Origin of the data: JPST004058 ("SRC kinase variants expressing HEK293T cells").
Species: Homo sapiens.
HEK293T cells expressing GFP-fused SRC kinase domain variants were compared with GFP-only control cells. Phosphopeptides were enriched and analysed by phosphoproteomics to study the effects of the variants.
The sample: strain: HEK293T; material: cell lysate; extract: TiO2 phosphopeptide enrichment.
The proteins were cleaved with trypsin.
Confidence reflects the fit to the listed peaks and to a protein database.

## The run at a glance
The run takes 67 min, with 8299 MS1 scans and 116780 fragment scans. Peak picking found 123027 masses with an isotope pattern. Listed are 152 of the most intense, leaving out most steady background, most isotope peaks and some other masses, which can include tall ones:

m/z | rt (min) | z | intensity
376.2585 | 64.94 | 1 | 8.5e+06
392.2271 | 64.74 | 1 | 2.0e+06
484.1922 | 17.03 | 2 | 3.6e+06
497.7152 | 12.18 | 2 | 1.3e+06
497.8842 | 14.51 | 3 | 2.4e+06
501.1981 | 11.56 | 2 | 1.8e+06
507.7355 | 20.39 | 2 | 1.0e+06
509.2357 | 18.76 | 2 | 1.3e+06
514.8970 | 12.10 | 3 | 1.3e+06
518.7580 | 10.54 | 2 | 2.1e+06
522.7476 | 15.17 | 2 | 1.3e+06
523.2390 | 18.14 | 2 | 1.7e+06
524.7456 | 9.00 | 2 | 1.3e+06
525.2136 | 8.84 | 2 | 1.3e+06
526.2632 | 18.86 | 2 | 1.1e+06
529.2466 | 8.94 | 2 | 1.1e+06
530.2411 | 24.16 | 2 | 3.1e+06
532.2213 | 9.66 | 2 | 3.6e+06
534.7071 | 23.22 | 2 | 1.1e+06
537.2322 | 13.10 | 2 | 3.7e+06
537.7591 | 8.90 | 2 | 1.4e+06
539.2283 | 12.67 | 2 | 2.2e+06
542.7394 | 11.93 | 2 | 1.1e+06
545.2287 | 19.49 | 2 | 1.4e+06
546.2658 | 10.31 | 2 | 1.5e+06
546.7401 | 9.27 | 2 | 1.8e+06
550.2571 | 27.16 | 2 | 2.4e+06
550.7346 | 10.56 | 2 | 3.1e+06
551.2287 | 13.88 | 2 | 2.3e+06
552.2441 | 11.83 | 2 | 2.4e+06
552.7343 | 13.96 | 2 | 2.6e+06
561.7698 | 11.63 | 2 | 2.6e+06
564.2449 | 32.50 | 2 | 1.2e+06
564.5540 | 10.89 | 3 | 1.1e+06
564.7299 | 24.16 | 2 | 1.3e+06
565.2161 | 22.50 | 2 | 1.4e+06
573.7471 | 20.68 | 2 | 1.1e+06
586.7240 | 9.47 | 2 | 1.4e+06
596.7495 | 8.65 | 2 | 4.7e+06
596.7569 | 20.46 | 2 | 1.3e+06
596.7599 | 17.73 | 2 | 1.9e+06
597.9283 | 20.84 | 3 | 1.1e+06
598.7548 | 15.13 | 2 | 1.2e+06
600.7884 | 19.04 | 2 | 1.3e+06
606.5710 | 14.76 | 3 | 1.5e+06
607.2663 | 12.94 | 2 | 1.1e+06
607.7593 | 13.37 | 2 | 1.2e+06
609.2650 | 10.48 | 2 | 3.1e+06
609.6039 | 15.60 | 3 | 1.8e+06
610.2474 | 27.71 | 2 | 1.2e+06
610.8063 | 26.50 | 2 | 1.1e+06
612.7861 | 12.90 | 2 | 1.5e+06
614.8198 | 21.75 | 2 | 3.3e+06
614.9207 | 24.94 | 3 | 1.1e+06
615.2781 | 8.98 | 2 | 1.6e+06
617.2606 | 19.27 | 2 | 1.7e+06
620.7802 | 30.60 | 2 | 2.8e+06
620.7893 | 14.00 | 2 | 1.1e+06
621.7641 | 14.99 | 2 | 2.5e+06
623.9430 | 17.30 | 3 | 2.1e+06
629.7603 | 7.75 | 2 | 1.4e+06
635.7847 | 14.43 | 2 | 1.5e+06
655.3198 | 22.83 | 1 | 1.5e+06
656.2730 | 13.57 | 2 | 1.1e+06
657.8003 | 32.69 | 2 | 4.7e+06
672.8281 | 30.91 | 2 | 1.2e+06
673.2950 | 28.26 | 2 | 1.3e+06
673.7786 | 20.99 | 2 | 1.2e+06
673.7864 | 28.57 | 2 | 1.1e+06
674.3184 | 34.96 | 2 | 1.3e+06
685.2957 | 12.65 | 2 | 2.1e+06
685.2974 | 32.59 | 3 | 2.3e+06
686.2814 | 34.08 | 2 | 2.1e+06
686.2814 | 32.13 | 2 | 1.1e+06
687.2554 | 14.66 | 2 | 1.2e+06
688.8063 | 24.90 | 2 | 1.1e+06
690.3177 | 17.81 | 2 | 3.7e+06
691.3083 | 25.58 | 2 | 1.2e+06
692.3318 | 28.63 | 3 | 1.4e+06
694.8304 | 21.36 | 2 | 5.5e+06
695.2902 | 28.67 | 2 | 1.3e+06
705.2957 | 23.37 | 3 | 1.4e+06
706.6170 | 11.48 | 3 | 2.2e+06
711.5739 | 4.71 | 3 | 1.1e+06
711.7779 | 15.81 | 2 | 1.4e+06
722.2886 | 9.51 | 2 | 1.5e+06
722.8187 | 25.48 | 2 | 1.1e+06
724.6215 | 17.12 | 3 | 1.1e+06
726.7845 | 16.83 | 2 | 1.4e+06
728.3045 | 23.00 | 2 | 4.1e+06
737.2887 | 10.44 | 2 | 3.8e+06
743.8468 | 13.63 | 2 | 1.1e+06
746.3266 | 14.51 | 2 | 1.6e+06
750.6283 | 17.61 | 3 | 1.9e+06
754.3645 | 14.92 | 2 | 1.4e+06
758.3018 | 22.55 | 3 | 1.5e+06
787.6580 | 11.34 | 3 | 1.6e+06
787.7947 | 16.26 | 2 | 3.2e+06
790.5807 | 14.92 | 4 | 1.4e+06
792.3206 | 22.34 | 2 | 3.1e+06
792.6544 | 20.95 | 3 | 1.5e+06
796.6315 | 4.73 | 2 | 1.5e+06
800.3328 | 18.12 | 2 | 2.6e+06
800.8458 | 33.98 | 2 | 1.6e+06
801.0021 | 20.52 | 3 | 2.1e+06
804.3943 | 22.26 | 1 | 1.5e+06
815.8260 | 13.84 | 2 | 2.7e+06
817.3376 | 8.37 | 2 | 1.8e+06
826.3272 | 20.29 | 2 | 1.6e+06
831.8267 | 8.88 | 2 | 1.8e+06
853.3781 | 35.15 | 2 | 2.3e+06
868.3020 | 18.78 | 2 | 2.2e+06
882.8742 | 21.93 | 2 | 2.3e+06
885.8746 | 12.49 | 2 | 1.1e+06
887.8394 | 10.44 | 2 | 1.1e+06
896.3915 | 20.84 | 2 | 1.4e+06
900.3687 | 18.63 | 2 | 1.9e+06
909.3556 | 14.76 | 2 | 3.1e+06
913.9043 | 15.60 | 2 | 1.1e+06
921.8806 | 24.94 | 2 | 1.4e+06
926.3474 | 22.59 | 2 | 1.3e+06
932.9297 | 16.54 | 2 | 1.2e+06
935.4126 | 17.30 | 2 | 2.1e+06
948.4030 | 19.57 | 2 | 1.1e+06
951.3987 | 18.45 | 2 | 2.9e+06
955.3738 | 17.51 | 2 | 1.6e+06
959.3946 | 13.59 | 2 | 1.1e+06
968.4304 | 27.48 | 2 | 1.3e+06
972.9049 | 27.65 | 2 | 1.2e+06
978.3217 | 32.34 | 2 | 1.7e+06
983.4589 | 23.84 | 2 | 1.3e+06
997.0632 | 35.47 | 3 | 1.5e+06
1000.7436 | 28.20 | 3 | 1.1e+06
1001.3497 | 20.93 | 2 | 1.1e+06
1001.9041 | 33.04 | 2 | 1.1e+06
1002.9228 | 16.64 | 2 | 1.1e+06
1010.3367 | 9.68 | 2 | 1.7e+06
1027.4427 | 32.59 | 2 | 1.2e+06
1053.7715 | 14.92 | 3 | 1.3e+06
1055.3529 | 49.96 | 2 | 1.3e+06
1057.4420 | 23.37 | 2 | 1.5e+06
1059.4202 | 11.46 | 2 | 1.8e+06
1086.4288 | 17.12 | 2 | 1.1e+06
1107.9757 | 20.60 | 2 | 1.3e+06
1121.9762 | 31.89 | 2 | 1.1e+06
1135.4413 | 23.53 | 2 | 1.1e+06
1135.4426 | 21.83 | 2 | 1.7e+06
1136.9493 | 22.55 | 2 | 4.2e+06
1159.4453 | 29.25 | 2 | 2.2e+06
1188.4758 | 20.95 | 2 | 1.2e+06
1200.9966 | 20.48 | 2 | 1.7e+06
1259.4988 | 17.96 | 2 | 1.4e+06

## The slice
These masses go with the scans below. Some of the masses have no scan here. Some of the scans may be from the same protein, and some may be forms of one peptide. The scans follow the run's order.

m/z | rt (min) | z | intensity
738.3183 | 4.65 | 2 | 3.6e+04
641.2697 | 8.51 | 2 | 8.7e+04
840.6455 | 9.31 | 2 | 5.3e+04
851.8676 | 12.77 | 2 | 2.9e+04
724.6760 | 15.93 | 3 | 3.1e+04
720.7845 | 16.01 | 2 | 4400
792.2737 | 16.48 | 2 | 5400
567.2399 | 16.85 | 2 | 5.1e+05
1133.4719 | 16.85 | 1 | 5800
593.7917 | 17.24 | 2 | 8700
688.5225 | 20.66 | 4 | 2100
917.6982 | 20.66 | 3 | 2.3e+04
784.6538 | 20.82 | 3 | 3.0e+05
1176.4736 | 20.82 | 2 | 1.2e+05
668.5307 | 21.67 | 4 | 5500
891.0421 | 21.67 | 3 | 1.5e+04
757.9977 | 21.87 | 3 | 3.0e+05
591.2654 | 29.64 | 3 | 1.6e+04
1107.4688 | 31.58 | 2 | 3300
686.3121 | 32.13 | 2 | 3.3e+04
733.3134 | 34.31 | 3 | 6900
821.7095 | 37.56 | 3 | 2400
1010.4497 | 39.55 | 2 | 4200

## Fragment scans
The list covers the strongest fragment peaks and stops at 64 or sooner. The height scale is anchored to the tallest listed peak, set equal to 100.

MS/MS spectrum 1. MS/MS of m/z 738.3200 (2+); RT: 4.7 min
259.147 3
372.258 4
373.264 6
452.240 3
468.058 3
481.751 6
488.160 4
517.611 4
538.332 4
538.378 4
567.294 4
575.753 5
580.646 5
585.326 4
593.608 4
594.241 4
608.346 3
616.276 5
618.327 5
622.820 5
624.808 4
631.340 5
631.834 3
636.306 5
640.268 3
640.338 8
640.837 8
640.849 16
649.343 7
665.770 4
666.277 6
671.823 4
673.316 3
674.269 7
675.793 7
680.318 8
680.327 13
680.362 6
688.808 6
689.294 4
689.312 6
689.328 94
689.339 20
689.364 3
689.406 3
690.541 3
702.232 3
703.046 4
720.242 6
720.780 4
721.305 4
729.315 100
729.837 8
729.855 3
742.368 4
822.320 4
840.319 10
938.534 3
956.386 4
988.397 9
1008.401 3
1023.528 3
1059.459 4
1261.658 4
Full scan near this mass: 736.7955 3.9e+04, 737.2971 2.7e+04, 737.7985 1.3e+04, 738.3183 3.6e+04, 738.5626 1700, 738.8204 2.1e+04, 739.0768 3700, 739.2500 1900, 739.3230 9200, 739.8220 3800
Assignments: y_3 at 372.26; y_8-H3PO4²⁺ at 481.75; y_5-H3PO4 at 538.33; b_11-H3PO4²⁺ at 616.28; y_11-H3PO4²⁺ at 624.81; y_5 at 636.31; b_6 at 673.32; parent-H3PO4²⁺ at 689.33; parent-H2O²⁺ at 729.32; b_7-H2O at 822.32; b_7 at 840.32
Putative peptide: ETGQTRS[Phospho]PS[Phospho]PKK
Confidence in the match: likely
Runners-up: ET[Phospho]GQTRSPS[Phospho]PKK (unlikely); ETGQT[Phospho]RSPS[Phospho]PKK (unlikely)
Protein: Pre-mRNA-splicing factor CWC25 homolog (CWC25, Q9NXE8)

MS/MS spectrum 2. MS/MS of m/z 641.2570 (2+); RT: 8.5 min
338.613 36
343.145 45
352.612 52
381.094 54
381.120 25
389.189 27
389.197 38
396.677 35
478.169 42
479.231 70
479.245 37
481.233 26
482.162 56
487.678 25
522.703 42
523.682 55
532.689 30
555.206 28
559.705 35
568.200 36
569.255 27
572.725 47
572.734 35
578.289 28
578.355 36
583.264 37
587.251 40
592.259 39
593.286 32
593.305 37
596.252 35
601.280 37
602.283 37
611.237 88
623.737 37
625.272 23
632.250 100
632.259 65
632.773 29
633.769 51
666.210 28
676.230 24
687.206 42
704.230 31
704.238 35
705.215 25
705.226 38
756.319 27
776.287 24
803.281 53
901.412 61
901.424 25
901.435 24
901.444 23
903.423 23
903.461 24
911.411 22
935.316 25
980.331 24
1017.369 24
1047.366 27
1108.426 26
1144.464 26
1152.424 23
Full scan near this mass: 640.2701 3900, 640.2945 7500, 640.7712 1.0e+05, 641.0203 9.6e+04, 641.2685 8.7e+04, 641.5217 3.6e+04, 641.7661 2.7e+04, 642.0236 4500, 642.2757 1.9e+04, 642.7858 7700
Assignments: b_5²⁺ at 352.61; b_2 at 381.09; y_4 at 479.23; b_7²⁺ at 482.16; b_8-H2O²⁺ at 523.68; b_8²⁺ at 532.69; b_9²⁺ at 568.20; y_9²⁺ at 572.73; y_5 at 578.29; parent-H3PO4²⁺ at 592.26; parent-H2O²⁺ at 632.25; b_5 at 704.23; b_6 at 803.28; y_8 at 901.42; y_9 at 1144.46
Putative peptide: HY[Phospho]GEHVC[Carbamidomethyl]TAK
Confidence in the match: confident
Protein: Myb-binding protein 1A (MYBBP1A, Q9BQG0)

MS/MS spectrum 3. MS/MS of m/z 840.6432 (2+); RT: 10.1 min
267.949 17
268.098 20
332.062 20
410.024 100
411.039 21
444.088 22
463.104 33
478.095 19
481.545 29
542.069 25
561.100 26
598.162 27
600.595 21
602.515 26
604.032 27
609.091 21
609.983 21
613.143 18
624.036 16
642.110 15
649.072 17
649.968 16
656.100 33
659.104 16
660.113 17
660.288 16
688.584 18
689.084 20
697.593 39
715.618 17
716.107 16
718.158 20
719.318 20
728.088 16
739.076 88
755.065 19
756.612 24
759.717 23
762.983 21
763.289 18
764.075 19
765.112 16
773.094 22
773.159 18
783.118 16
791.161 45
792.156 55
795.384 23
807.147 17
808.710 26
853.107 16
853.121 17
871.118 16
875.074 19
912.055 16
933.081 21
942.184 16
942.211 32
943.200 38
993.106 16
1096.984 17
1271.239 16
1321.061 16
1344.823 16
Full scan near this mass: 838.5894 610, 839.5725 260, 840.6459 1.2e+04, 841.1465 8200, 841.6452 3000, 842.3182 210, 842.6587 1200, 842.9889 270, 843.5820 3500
Assignments: -
Putative peptide: no peptide assigned

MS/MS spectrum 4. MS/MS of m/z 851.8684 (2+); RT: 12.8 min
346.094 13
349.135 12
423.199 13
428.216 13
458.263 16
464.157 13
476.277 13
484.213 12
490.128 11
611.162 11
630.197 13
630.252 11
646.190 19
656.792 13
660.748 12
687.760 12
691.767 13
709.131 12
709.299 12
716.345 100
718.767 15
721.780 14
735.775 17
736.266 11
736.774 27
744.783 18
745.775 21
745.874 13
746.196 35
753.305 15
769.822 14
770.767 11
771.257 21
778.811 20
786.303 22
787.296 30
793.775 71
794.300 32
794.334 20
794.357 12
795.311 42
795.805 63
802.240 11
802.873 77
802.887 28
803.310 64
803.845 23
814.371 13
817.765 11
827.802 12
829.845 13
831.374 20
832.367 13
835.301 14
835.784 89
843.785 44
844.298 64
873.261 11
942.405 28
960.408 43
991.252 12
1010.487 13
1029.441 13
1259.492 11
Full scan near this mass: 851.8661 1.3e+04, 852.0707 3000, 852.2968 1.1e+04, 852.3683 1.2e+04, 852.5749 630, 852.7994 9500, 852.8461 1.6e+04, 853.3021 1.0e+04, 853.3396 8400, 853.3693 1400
Assignments: -
Putative peptide: no reliable match

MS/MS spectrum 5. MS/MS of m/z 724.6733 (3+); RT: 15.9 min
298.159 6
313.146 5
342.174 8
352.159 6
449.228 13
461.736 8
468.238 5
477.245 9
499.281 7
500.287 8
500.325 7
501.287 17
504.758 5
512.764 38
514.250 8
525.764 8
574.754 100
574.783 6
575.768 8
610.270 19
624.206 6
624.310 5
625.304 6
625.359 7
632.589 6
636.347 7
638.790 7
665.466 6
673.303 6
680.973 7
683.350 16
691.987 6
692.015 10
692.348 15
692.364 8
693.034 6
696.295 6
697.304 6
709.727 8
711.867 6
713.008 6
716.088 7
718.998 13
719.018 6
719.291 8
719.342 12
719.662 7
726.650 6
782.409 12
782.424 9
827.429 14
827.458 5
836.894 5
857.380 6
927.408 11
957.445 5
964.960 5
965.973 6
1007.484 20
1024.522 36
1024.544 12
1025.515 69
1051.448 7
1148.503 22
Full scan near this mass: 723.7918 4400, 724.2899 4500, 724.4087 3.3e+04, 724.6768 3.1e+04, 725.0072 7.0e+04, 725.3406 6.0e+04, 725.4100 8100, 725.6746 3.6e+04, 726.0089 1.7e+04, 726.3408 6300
Assignments: b_6²⁺ at 342.17; b_9-H2O²⁺ at 468.24; b_9²⁺ at 477.25; y_5 at 500.29; b_10²⁺ at 512.76; y_11-H3PO4²⁺ at 525.76; y_11²⁺ at 574.75; y_12²⁺ at 610.27; b_13-H3PO4²⁺ at 624.31; y_13²⁺ at 638.79; b_13²⁺ at 673.30; b_6 at 683.35; parent-H3PO4³⁺ at 692.02; parent-H3PO4³⁺ M+1 at 692.35; parent-NH3³⁺ at 719.00; y_8 at 827.43; b_10-NH3 at 1007.48; b_10 at 1024.52; y_10 at 1051.45; y_11 at 1148.50
Putative peptide: NQKPSQVNGAPGS[Phospho]PTEPAGQK
Confidence in the match: probable
Protein: Myb-binding protein 1A (MYBBP1A, Q9BQG0)

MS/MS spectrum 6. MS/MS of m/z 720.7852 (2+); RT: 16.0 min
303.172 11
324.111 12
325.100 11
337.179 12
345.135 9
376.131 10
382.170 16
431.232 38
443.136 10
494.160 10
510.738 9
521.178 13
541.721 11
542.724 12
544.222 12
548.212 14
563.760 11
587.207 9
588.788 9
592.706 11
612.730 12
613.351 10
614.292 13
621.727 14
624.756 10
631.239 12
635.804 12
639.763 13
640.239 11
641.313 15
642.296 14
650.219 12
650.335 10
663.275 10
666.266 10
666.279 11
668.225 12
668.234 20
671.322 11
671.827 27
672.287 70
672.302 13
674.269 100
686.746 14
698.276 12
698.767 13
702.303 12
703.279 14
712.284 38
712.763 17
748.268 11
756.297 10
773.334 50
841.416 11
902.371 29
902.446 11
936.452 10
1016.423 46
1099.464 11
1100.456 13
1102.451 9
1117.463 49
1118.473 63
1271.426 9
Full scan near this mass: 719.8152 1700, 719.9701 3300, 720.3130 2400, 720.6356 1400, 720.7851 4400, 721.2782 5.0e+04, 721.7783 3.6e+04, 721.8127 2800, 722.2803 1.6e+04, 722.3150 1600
Assignments: y_2 at 303.17; y_3 at 431.23; b_4-H2O at 521.18; a_5 at 640.24; b_5-H2O at 650.22; b_5 at 668.23; y_4 at 674.27; parent-NH3²⁺ at 712.28; y_5-NH3 at 756.30; y_5 at 773.33; y_6 at 902.37; y_7 at 1016.42; y_8-H2O at 1099.46; y_8-NH3 at 1100.46; y_8 at 1117.46; y_8 M+1 at 1118.47
Putative peptide: YC[Carbamidomethyl]TNEVY[Phospho]QQR
Confidence in the match: confident
Protein: Rho guanine nucleotide exchange factor 26 (ARHGEF26, Q96DR7)

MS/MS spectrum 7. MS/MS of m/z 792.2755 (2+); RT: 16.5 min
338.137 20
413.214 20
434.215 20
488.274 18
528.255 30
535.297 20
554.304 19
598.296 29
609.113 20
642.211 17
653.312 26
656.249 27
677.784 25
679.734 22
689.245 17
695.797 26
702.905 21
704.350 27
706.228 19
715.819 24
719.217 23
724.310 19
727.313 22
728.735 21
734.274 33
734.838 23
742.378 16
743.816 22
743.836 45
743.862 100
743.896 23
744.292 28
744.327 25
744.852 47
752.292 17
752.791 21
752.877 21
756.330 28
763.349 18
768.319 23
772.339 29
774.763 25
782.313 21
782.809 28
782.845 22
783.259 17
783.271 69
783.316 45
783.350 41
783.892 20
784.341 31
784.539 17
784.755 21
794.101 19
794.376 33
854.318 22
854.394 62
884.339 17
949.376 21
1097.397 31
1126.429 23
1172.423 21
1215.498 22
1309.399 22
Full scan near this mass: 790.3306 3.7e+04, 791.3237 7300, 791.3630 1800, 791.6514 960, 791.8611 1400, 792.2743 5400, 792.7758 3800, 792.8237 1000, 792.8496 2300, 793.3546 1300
Assignments: -
Putative peptide: no confident match

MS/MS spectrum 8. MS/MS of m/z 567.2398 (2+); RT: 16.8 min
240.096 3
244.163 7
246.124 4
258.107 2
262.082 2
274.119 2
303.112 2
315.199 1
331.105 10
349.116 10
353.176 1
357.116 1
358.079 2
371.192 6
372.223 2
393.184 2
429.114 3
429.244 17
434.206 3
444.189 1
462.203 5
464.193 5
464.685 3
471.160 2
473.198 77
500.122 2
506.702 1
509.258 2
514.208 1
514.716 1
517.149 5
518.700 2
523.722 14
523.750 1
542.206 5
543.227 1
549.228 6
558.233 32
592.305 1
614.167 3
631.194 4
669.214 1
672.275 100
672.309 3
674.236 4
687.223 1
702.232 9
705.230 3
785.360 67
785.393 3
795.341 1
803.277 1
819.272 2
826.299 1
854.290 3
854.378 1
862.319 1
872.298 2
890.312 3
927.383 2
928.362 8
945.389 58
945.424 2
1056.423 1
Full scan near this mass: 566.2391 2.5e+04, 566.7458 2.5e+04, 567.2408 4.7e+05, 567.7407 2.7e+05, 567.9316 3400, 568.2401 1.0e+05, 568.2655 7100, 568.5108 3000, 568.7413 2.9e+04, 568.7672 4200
Assignments: y_2 at 244.16; int(C[Carbamidomethyl]I-CO) at 246.12; int(TC[Carbamidomethyl]) at 262.08; int(C[Carbamidomethyl]I) at 274.12; y_3 at 315.20; b_3-H2O at 331.11; b_3 at 349.12; int(Y[Phospho]GG) at 358.08; y_4 at 372.22; y_7²⁺ at 393.18; int(Y[Phospho]GGA) at 429.11; y_5 at 429.24; a_4 at 434.21; b_4-H2O at 444.19; b_4 at 462.20; y_8-NH3²⁺ at 464.69; int(IY[Phospho]GG) at 471.16; y_8²⁺ at 473.20; y_9-H2O²⁺ at 514.72; int(C[Carbamidomethyl]IY[Phospho]) at 517.15; y_9²⁺ at 523.72; parent-H2O²⁺ at 558.23; y_6 at 672.28; b_5-H2O at 687.22; b_5 at 705.23; y_7 at 785.36; b_7 at 819.27; a_8 at 862.32; b_8-H2O at 872.30; b_8 at 890.31; y_8-NH3 at 928.36; y_8 at 945.39
Putative peptide: STC[Carbamidomethyl]IY[Phospho]GGAPK
Confidence in the match: confident
Protein: Probable ATP-dependent RNA helicase DDX17 (DDX17, Q92841) (or a close relative)

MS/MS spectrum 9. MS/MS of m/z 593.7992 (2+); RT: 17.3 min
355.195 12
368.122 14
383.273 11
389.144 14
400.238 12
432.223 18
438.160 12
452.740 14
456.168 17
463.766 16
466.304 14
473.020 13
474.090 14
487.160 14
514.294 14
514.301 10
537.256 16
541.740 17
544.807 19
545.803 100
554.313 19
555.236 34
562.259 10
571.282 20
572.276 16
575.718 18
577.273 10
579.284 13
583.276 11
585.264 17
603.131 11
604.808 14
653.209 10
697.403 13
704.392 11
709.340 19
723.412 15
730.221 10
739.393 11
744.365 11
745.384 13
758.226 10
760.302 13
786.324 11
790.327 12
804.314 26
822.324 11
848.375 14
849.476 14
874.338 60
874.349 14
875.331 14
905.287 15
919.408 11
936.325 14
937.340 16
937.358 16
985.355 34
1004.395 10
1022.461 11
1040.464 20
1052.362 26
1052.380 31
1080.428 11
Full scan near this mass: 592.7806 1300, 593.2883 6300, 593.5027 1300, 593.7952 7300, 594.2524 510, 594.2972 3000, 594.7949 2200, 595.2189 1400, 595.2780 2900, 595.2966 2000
Assignments: b_3 at 383.27; y_8²⁺ at 537.26; parent-H3PO4²⁺ at 544.81; y_6 at 804.31; b_8-H2O at 1022.46; b_8 at 1040.46
Putative peptide: ILRPSEY[Phospho]TK
Confidence in the match: probable
Protein: Synaptotagmin-like protein 4 (SYTL4, Q96C24)

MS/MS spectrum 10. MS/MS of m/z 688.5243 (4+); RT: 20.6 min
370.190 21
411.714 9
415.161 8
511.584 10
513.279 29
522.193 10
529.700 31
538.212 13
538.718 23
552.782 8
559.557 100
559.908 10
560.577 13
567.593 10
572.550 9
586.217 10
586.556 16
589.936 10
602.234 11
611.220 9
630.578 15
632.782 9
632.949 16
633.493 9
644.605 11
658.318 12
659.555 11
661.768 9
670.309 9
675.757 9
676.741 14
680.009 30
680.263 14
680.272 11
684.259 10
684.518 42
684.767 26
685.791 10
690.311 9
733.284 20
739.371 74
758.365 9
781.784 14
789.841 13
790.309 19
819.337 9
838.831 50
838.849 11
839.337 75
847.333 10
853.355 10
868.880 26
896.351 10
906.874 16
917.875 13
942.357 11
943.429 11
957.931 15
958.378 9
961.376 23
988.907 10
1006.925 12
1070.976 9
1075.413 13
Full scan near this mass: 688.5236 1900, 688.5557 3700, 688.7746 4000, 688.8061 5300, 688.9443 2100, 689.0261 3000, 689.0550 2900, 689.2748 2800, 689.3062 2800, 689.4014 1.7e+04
Assignments: b_7-H2O²⁺ at 415.16; b_9-NH3²⁺ at 529.70; b_9²⁺ at 538.21; y_12³⁺ at 559.56; b_4 at 602.23; y_8²⁺ at 611.22; y_9²⁺ at 676.74; parent-NH3⁴⁺ at 684.26; y_10²⁺ at 733.28; y_11-NH3²⁺ at 781.78; y_11²⁺ at 790.31; a_7 at 819.34; y_12²⁺ at 838.83; y_12²⁺ M+1 at 839.34; b_7 at 847.33; b_15-H2O²⁺ at 942.36; b_8 at 961.38; b_9 at 1075.41
Putative peptide: Y[Phospho]RTTSSANNPNLMY[Phospho]QDEC[Carbamidomethyl]DRR
Confidence in the match: probable
Protein: Probable ATP-dependent RNA helicase DDX17 (DDX17, Q92841)

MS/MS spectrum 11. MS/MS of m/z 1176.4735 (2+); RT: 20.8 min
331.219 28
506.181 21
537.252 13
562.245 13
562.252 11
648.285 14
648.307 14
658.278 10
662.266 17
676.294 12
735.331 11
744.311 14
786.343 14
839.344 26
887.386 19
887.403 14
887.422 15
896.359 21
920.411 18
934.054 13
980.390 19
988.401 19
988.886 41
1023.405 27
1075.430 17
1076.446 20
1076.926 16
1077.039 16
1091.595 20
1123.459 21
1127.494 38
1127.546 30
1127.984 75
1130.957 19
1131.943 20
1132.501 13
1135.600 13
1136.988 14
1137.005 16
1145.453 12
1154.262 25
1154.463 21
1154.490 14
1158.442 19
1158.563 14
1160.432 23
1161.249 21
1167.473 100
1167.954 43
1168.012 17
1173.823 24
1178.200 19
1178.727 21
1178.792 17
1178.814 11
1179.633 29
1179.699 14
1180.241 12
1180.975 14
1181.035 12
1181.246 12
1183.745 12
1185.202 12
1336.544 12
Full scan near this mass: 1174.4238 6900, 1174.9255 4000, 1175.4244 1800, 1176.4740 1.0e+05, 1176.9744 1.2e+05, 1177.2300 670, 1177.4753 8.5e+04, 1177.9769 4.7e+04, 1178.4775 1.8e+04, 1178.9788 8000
Assignments: y_2 at 331.22; b_6 at 562.25; b_7-H2O at 658.28; b_7 at 676.29; y_5 at 735.33; b_9 at 887.39; y_15²⁺ at 988.40; y_16-NH3²⁺ at 1023.41; y_17²⁺ at 1075.43; parent-H3PO4²⁺ at 1127.49; parent-H2O²⁺ at 1167.47; parent-NH3²⁺ at 1167.95
Putative peptide: TTSSANNPNLMY[Phospho]QDEC[Carbamidomethyl]DRR
Confidence in the match: probable
Protein: Probable ATP-dependent RNA helicase DDX17 (DDX17, Q92841)

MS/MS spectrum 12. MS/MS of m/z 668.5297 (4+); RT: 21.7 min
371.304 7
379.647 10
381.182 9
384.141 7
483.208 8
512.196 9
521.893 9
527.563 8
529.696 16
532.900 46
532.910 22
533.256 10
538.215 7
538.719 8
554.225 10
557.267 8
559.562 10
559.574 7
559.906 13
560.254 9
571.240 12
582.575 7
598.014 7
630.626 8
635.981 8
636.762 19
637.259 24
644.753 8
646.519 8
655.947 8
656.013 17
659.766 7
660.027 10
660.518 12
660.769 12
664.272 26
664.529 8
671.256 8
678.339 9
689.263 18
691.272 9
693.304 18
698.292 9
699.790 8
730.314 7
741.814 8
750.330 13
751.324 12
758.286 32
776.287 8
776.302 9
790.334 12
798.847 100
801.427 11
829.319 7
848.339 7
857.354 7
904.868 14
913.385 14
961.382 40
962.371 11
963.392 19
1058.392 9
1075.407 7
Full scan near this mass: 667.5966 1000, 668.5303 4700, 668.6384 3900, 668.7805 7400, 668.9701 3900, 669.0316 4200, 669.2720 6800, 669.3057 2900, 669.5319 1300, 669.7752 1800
Relative to scan 10, this peptide measures about 79.98 Da lighter. The peaks in common include scan 10's b_8, b_9 and b_9²⁺. Moved by the same mass, divided by the ion's charge: that scan's y_8²⁺ to 571.24, y_9²⁺ to 636.76, y_10²⁺ to 693.30, y_11²⁺ to 750.33, y_12²⁺ to 798.85.
Assignments: b_6-H2O²⁺ at 379.65; b_9-NH3²⁺ at 529.70; y_12³⁺ at 532.90; b_9²⁺ at 538.22; b_9²⁺ M+1 at 538.72; y_8²⁺ at 571.24; y_9²⁺ at 636.76; y_9²⁺ M+1 at 637.26; parent-NH3⁴⁺ at 664.27; b_5-H2O at 671.26; b_5 at 689.26; y_10²⁺ at 693.30; y_11-NH3²⁺ at 741.81; y_11²⁺ at 750.33; b_6-H2O at 758.29; b_6 at 776.30; y_12-NH3²⁺ at 790.33; y_12²⁺ at 798.85; b_7-H2O at 829.32; b_8 at 961.38; b_9-NH3 at 1058.39; b_9 at 1075.41
Putative peptide: Y[Phospho]RTTSSANNPNLMYQDEC[Carbamidomethyl]DRR
Confidence in the match: probable
Protein: Probable ATP-dependent RNA helicase DDX17 (DDX17, Q92841)

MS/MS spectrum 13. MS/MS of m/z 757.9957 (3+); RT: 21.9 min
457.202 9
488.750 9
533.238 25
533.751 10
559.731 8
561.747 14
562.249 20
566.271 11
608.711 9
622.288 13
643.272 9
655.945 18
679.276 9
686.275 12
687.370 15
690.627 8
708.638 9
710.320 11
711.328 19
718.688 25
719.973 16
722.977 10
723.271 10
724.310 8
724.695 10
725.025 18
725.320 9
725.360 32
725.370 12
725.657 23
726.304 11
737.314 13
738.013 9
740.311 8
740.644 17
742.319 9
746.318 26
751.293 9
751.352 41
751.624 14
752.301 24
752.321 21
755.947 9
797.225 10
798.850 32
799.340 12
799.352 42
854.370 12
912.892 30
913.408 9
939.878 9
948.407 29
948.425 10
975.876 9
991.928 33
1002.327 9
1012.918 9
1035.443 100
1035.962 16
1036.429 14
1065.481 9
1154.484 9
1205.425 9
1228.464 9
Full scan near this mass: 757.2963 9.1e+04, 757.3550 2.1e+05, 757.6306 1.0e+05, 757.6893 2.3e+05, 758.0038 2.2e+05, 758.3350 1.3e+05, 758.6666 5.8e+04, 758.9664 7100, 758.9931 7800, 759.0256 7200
Against scan 11, the neutral mass is about 79.97 Da lighter. The peaks in common include that scan's b_6. Moved by the same mass, divided by the ion's charge: scan 11's y_15²⁺ to 948.41, y_17²⁺ to 1035.44.
Assignments: b_6 at 562.25; y_17³⁺ at 690.63; y_18³⁺ at 724.31; parent-NH3³⁺ at 752.32; y_12²⁺ at 798.85; y_12²⁺ M+1 at 799.35; y_14²⁺ at 912.89; y_15²⁺ at 948.41; y_16²⁺ at 991.93; y_17²⁺ at 1035.44
Putative peptide: TTSSANNPNLMYQDEC[Carbamidomethyl]DRR
Confidence in the match: probable
Protein: Probable ATP-dependent RNA helicase DDX17 (DDX17, Q92841)

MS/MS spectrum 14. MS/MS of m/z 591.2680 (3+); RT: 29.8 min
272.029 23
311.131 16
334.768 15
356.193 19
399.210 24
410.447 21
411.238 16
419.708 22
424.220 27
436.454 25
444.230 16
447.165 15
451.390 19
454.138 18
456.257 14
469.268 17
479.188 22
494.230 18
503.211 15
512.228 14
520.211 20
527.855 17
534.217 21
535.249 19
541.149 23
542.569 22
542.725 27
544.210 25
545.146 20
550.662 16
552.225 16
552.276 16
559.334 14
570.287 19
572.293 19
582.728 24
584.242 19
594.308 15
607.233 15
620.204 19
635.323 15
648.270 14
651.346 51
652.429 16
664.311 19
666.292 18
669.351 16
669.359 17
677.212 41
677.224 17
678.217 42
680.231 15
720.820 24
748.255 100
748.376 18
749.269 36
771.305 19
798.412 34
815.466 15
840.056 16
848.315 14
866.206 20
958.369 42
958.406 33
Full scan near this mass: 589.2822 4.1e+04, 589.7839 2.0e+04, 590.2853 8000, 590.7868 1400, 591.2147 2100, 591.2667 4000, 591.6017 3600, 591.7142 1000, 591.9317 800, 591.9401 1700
Assignments: int(QQV) at 356.19; b_4-H2O at 424.22; y_3 at 447.17; y_8-H2O²⁺ at 479.19; y_9²⁺ at 552.23; b_5-H2O at 552.28; b_5 at 570.29; b_6-H2O at 651.35; b_6 at 669.36; y_5 at 677.21; y_12-H2O²⁺ at 720.82; y_6 at 748.26
Putative peptide: ELAQQVQQVADDY[Phospho]GK
Confidence in the match: probable
Protein: Probable ATP-dependent RNA helicase DDX17 (DDX17, Q92841)

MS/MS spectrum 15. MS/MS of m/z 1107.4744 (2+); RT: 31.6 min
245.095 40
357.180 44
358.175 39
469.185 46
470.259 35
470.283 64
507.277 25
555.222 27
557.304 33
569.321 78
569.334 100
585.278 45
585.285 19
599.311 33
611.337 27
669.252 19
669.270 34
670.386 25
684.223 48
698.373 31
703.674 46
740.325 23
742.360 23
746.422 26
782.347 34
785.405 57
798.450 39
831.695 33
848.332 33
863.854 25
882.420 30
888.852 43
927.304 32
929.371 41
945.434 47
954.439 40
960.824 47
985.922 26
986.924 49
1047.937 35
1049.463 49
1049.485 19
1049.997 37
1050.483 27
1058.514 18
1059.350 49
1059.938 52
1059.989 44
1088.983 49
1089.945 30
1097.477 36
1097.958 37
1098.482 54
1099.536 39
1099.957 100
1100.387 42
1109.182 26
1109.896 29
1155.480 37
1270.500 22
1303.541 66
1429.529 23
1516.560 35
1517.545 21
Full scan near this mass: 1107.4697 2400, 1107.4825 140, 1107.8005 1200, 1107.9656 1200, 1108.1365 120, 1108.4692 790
Assignments: b_3 at 357.18; b_4 at 470.26; y_5 at 555.22; b_5 at 569.33; y_6 at 669.25; b_6 at 698.37; y_7 at 782.35; b_7 at 785.41; y_16²⁺ at 929.37; b_8 at 945.43; y_17²⁺ at 985.92; parent-H2O²⁺ at 1098.48; b_11 at 1303.54; y_12 at 1429.53; y_13 at 1516.56
Putative peptide: DQLLVESC[Carbamidomethyl]DNEELNSS[Phospho]PGK
Confidence in the match: probable
Runners-up: DQLLVESC[Carbamidomethyl]DNEELNS[Phospho]SPGK (unlikely)
Protein: Rho guanine nucleotide exchange factor 26 (ARHGEF26, Q96DR7)

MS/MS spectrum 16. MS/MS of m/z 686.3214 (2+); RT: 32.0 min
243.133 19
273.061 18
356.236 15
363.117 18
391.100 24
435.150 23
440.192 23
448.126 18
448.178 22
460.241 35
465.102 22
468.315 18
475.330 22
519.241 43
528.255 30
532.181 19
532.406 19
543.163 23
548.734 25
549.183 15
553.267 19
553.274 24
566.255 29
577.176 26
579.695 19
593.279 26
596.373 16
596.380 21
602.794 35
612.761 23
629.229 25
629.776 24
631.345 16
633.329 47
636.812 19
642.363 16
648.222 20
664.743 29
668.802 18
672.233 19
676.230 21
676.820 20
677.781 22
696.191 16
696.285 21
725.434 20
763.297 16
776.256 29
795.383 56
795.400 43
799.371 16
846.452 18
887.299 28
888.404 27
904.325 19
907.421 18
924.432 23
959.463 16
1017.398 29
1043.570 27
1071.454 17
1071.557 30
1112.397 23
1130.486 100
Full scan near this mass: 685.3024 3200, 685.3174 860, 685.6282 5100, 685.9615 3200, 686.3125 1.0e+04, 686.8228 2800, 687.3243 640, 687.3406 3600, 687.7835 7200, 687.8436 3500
Assignments: b_4 at 468.32; b_5 at 596.38; y_9²⁺ at 629.78; y_5 at 776.26; y_6-NH3 at 887.30; y_6 at 904.33; y_7 at 1017.40; y_8 at 1130.49
Putative peptide: LQLLQEDY[Phospho]NR
Confidence in the match: confident
Protein: Rho guanine nucleotide exchange factor 12 (ARHGEF12, Q9NZN5)

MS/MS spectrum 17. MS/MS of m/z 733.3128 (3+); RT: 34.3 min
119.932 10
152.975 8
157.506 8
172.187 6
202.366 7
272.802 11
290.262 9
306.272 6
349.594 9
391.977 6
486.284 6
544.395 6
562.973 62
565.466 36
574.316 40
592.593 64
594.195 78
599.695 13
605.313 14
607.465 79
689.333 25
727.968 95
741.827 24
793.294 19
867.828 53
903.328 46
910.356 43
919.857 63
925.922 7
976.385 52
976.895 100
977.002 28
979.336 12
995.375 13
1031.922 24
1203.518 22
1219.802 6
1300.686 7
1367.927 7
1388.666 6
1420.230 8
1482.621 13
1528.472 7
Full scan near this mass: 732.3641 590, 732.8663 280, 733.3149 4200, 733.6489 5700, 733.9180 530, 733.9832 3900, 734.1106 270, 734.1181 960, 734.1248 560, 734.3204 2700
Assignments: y_4 at 574.32; y_5 at 689.33; y_14²⁺ at 919.86; y_15²⁺ at 976.39; b_7 at 995.38; y_10 at 1203.52
Putative peptide: FVINY[Phospho]DYPNSSEDYVHR
Confidence in the match: possible
Runners-up: FVINYDY[Phospho]PNSSEDYVHR (possible)
Protein: Probable ATP-dependent RNA helicase DDX17 (DDX17, Q92841)

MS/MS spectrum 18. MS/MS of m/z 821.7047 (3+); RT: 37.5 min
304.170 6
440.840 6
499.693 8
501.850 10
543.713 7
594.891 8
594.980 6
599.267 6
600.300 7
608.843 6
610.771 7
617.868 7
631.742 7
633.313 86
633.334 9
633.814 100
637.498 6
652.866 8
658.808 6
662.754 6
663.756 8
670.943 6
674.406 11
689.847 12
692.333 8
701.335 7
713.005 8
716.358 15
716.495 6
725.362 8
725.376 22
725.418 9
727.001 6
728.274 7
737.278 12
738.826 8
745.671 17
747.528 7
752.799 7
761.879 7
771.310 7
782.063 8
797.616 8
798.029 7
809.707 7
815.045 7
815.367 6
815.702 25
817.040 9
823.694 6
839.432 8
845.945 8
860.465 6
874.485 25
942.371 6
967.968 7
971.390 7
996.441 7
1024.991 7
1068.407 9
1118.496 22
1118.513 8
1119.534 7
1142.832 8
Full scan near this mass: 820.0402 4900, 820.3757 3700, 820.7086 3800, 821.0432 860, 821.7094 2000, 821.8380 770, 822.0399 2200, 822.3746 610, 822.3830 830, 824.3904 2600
Assignments: y_11²⁺ at 633.31; y_11²⁺ M+1 at 633.81; y_12²⁺ at 689.85; y_6 at 716.36; y_13²⁺ at 725.38; y_19³⁺ at 745.67; parent-H2O³⁺ at 815.70; y_15²⁺ at 845.95; b_9-NH3 at 1068.41
Putative peptide: EVGEDY[Phospho]QIAIPDSHLPVSEER
Confidence in the match: probable
Protein: Rho guanine nucleotide exchange factor 12 (ARHGEF12, Q9NZN5)

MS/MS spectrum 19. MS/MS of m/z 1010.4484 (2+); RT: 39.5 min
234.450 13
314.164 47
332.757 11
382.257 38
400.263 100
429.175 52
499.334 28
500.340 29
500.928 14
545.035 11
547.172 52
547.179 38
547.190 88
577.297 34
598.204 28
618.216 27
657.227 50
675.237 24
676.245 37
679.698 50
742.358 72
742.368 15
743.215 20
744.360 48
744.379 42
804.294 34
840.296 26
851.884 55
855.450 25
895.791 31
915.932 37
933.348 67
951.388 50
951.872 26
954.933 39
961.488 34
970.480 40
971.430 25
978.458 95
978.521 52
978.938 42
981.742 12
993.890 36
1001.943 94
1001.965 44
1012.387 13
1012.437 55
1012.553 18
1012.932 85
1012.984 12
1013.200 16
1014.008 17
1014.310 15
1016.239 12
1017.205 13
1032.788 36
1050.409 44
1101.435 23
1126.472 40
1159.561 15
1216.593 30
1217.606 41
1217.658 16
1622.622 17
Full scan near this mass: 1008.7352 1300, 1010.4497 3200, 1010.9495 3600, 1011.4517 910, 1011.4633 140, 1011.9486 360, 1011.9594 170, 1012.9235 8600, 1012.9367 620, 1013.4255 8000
Assignments: y_3-H2O at 382.26; y_3 at 400.26; int(QNDA) at 429.18; y_4 at 499.33; b_4 at 547.18; b_5 at 618.22; b_6-H2O at 657.23; b_6 at 675.24; y_5 at 742.37; b_7 at 804.29; y_14²⁺ at 851.88; y_6 at 855.45; y_15²⁺ at 915.93; b_8-H2O at 933.35; y_7 at 970.48; parent-NH3²⁺ at 1001.94; b_9 at 1050.41; y_9 at 1216.59; y_9 M+1 at 1217.61
Putative peptide: [Acetyl]-M[Oxidation]QNDAGEFVDLY[Phospho]VPRK
Confidence in the match: confident
Protein: Small ribosomal subunit protein eS21 (RPS21, P63220)

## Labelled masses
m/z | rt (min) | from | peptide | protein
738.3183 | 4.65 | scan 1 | ETGQTRS[Phospho]PS[Phospho]PKK (site uncertain) | CWC25
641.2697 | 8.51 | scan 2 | HY[Phospho]GEHVC[Carbamidomethyl]TAK | MYBBP1A
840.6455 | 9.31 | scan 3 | not assigned | -
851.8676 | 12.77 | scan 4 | not assigned | -
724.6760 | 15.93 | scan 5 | NQKPSQVNGAPGS[Phospho]PTEPAGQK | MYBBP1A
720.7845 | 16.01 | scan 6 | YC[Carbamidomethyl]TNEVY[Phospho]QQR | ARHGEF26
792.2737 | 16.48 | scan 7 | not assigned | -
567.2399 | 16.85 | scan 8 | STC[Carbamidomethyl]IY[Phospho]GGAPK | DDX17 (or a close relative)
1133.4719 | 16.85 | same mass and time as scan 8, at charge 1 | STC[Carbamidomethyl]IY[Phospho]GGAPK | DDX17 (or a close relative)
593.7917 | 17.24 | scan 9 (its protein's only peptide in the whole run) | ILRPSEY[Phospho]TK | SYTL4 (rests on one peptide)
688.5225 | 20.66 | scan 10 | Y[Phospho]RTTSSANNPNLMY[Phospho]QDEC[Carbamidomethyl]DRR | DDX17
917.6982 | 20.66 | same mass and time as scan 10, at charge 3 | Y[Phospho]RTTSSANNPNLMY[Phospho]QDEC[Carbamidomethyl]DRR | DDX17
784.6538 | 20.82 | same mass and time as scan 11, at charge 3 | TTSSANNPNLMY[Phospho]QDEC[Carbamidomethyl]DRR | DDX17
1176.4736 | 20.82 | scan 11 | TTSSANNPNLMY[Phospho]QDEC[Carbamidomethyl]DRR | DDX17
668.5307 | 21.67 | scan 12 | Y[Phospho]RTTSSANNPNLMYQDEC[Carbamidomethyl]DRR | DDX17
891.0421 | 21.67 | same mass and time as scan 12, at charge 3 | Y[Phospho]RTTSSANNPNLMYQDEC[Carbamidomethyl]DRR | DDX17
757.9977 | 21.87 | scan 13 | TTSSANNPNLMYQDEC[Carbamidomethyl]DRR | DDX17
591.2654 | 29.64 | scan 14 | ELAQQVQQVADDY[Phospho]GK | DDX17
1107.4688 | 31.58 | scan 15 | DQLLVESC[Carbamidomethyl]DNEELNSS[Phospho]PGK (site uncertain) | ARHGEF26
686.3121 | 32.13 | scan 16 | LQLLQEDY[Phospho]NR | ARHGEF12
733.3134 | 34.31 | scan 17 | FVINY[Phospho]DYPNSSEDYVHR (site uncertain) | DDX17
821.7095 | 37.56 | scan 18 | EVGEDY[Phospho]QIAIPDSHLPVSEER | ARHGEF12
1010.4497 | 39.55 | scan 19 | [Acetyl]-M[Oxidation]QNDAGEFVDLY[Phospho]VPRK | RPS21

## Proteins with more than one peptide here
- Scans 2 and 5: 2 peptides of Myb-binding protein 1A (MYBBP1A, Q9BQG0). These scans cover residues 332-341 and 1255-1275 of its 1328 residues.
- Scans 6 and 15: 2 peptides of Rho guanine nucleotide exchange factor 26 (ARHGEF26, Q96DR7). These scans cover residues 532-541 and 710-728 of its 871 residues.
- Scans 8, 10, 11, 12, 13, 14 and 17: 5 peptides of Probable ATP-dependent RNA helicase DDX17 (DDX17, Q92841). These scans cover residues 255-269, 275-284, 489-505 and 567-587 of its 729 residues. 1 of the peptides could also come from a close relative.
- Scans 16 and 18: 2 peptides of Rho guanine nucleotide exchange factor 12 (ARHGEF12, Q9NZN5). These scans cover residues 220-229 and 1227-1247 of its 1544 residues.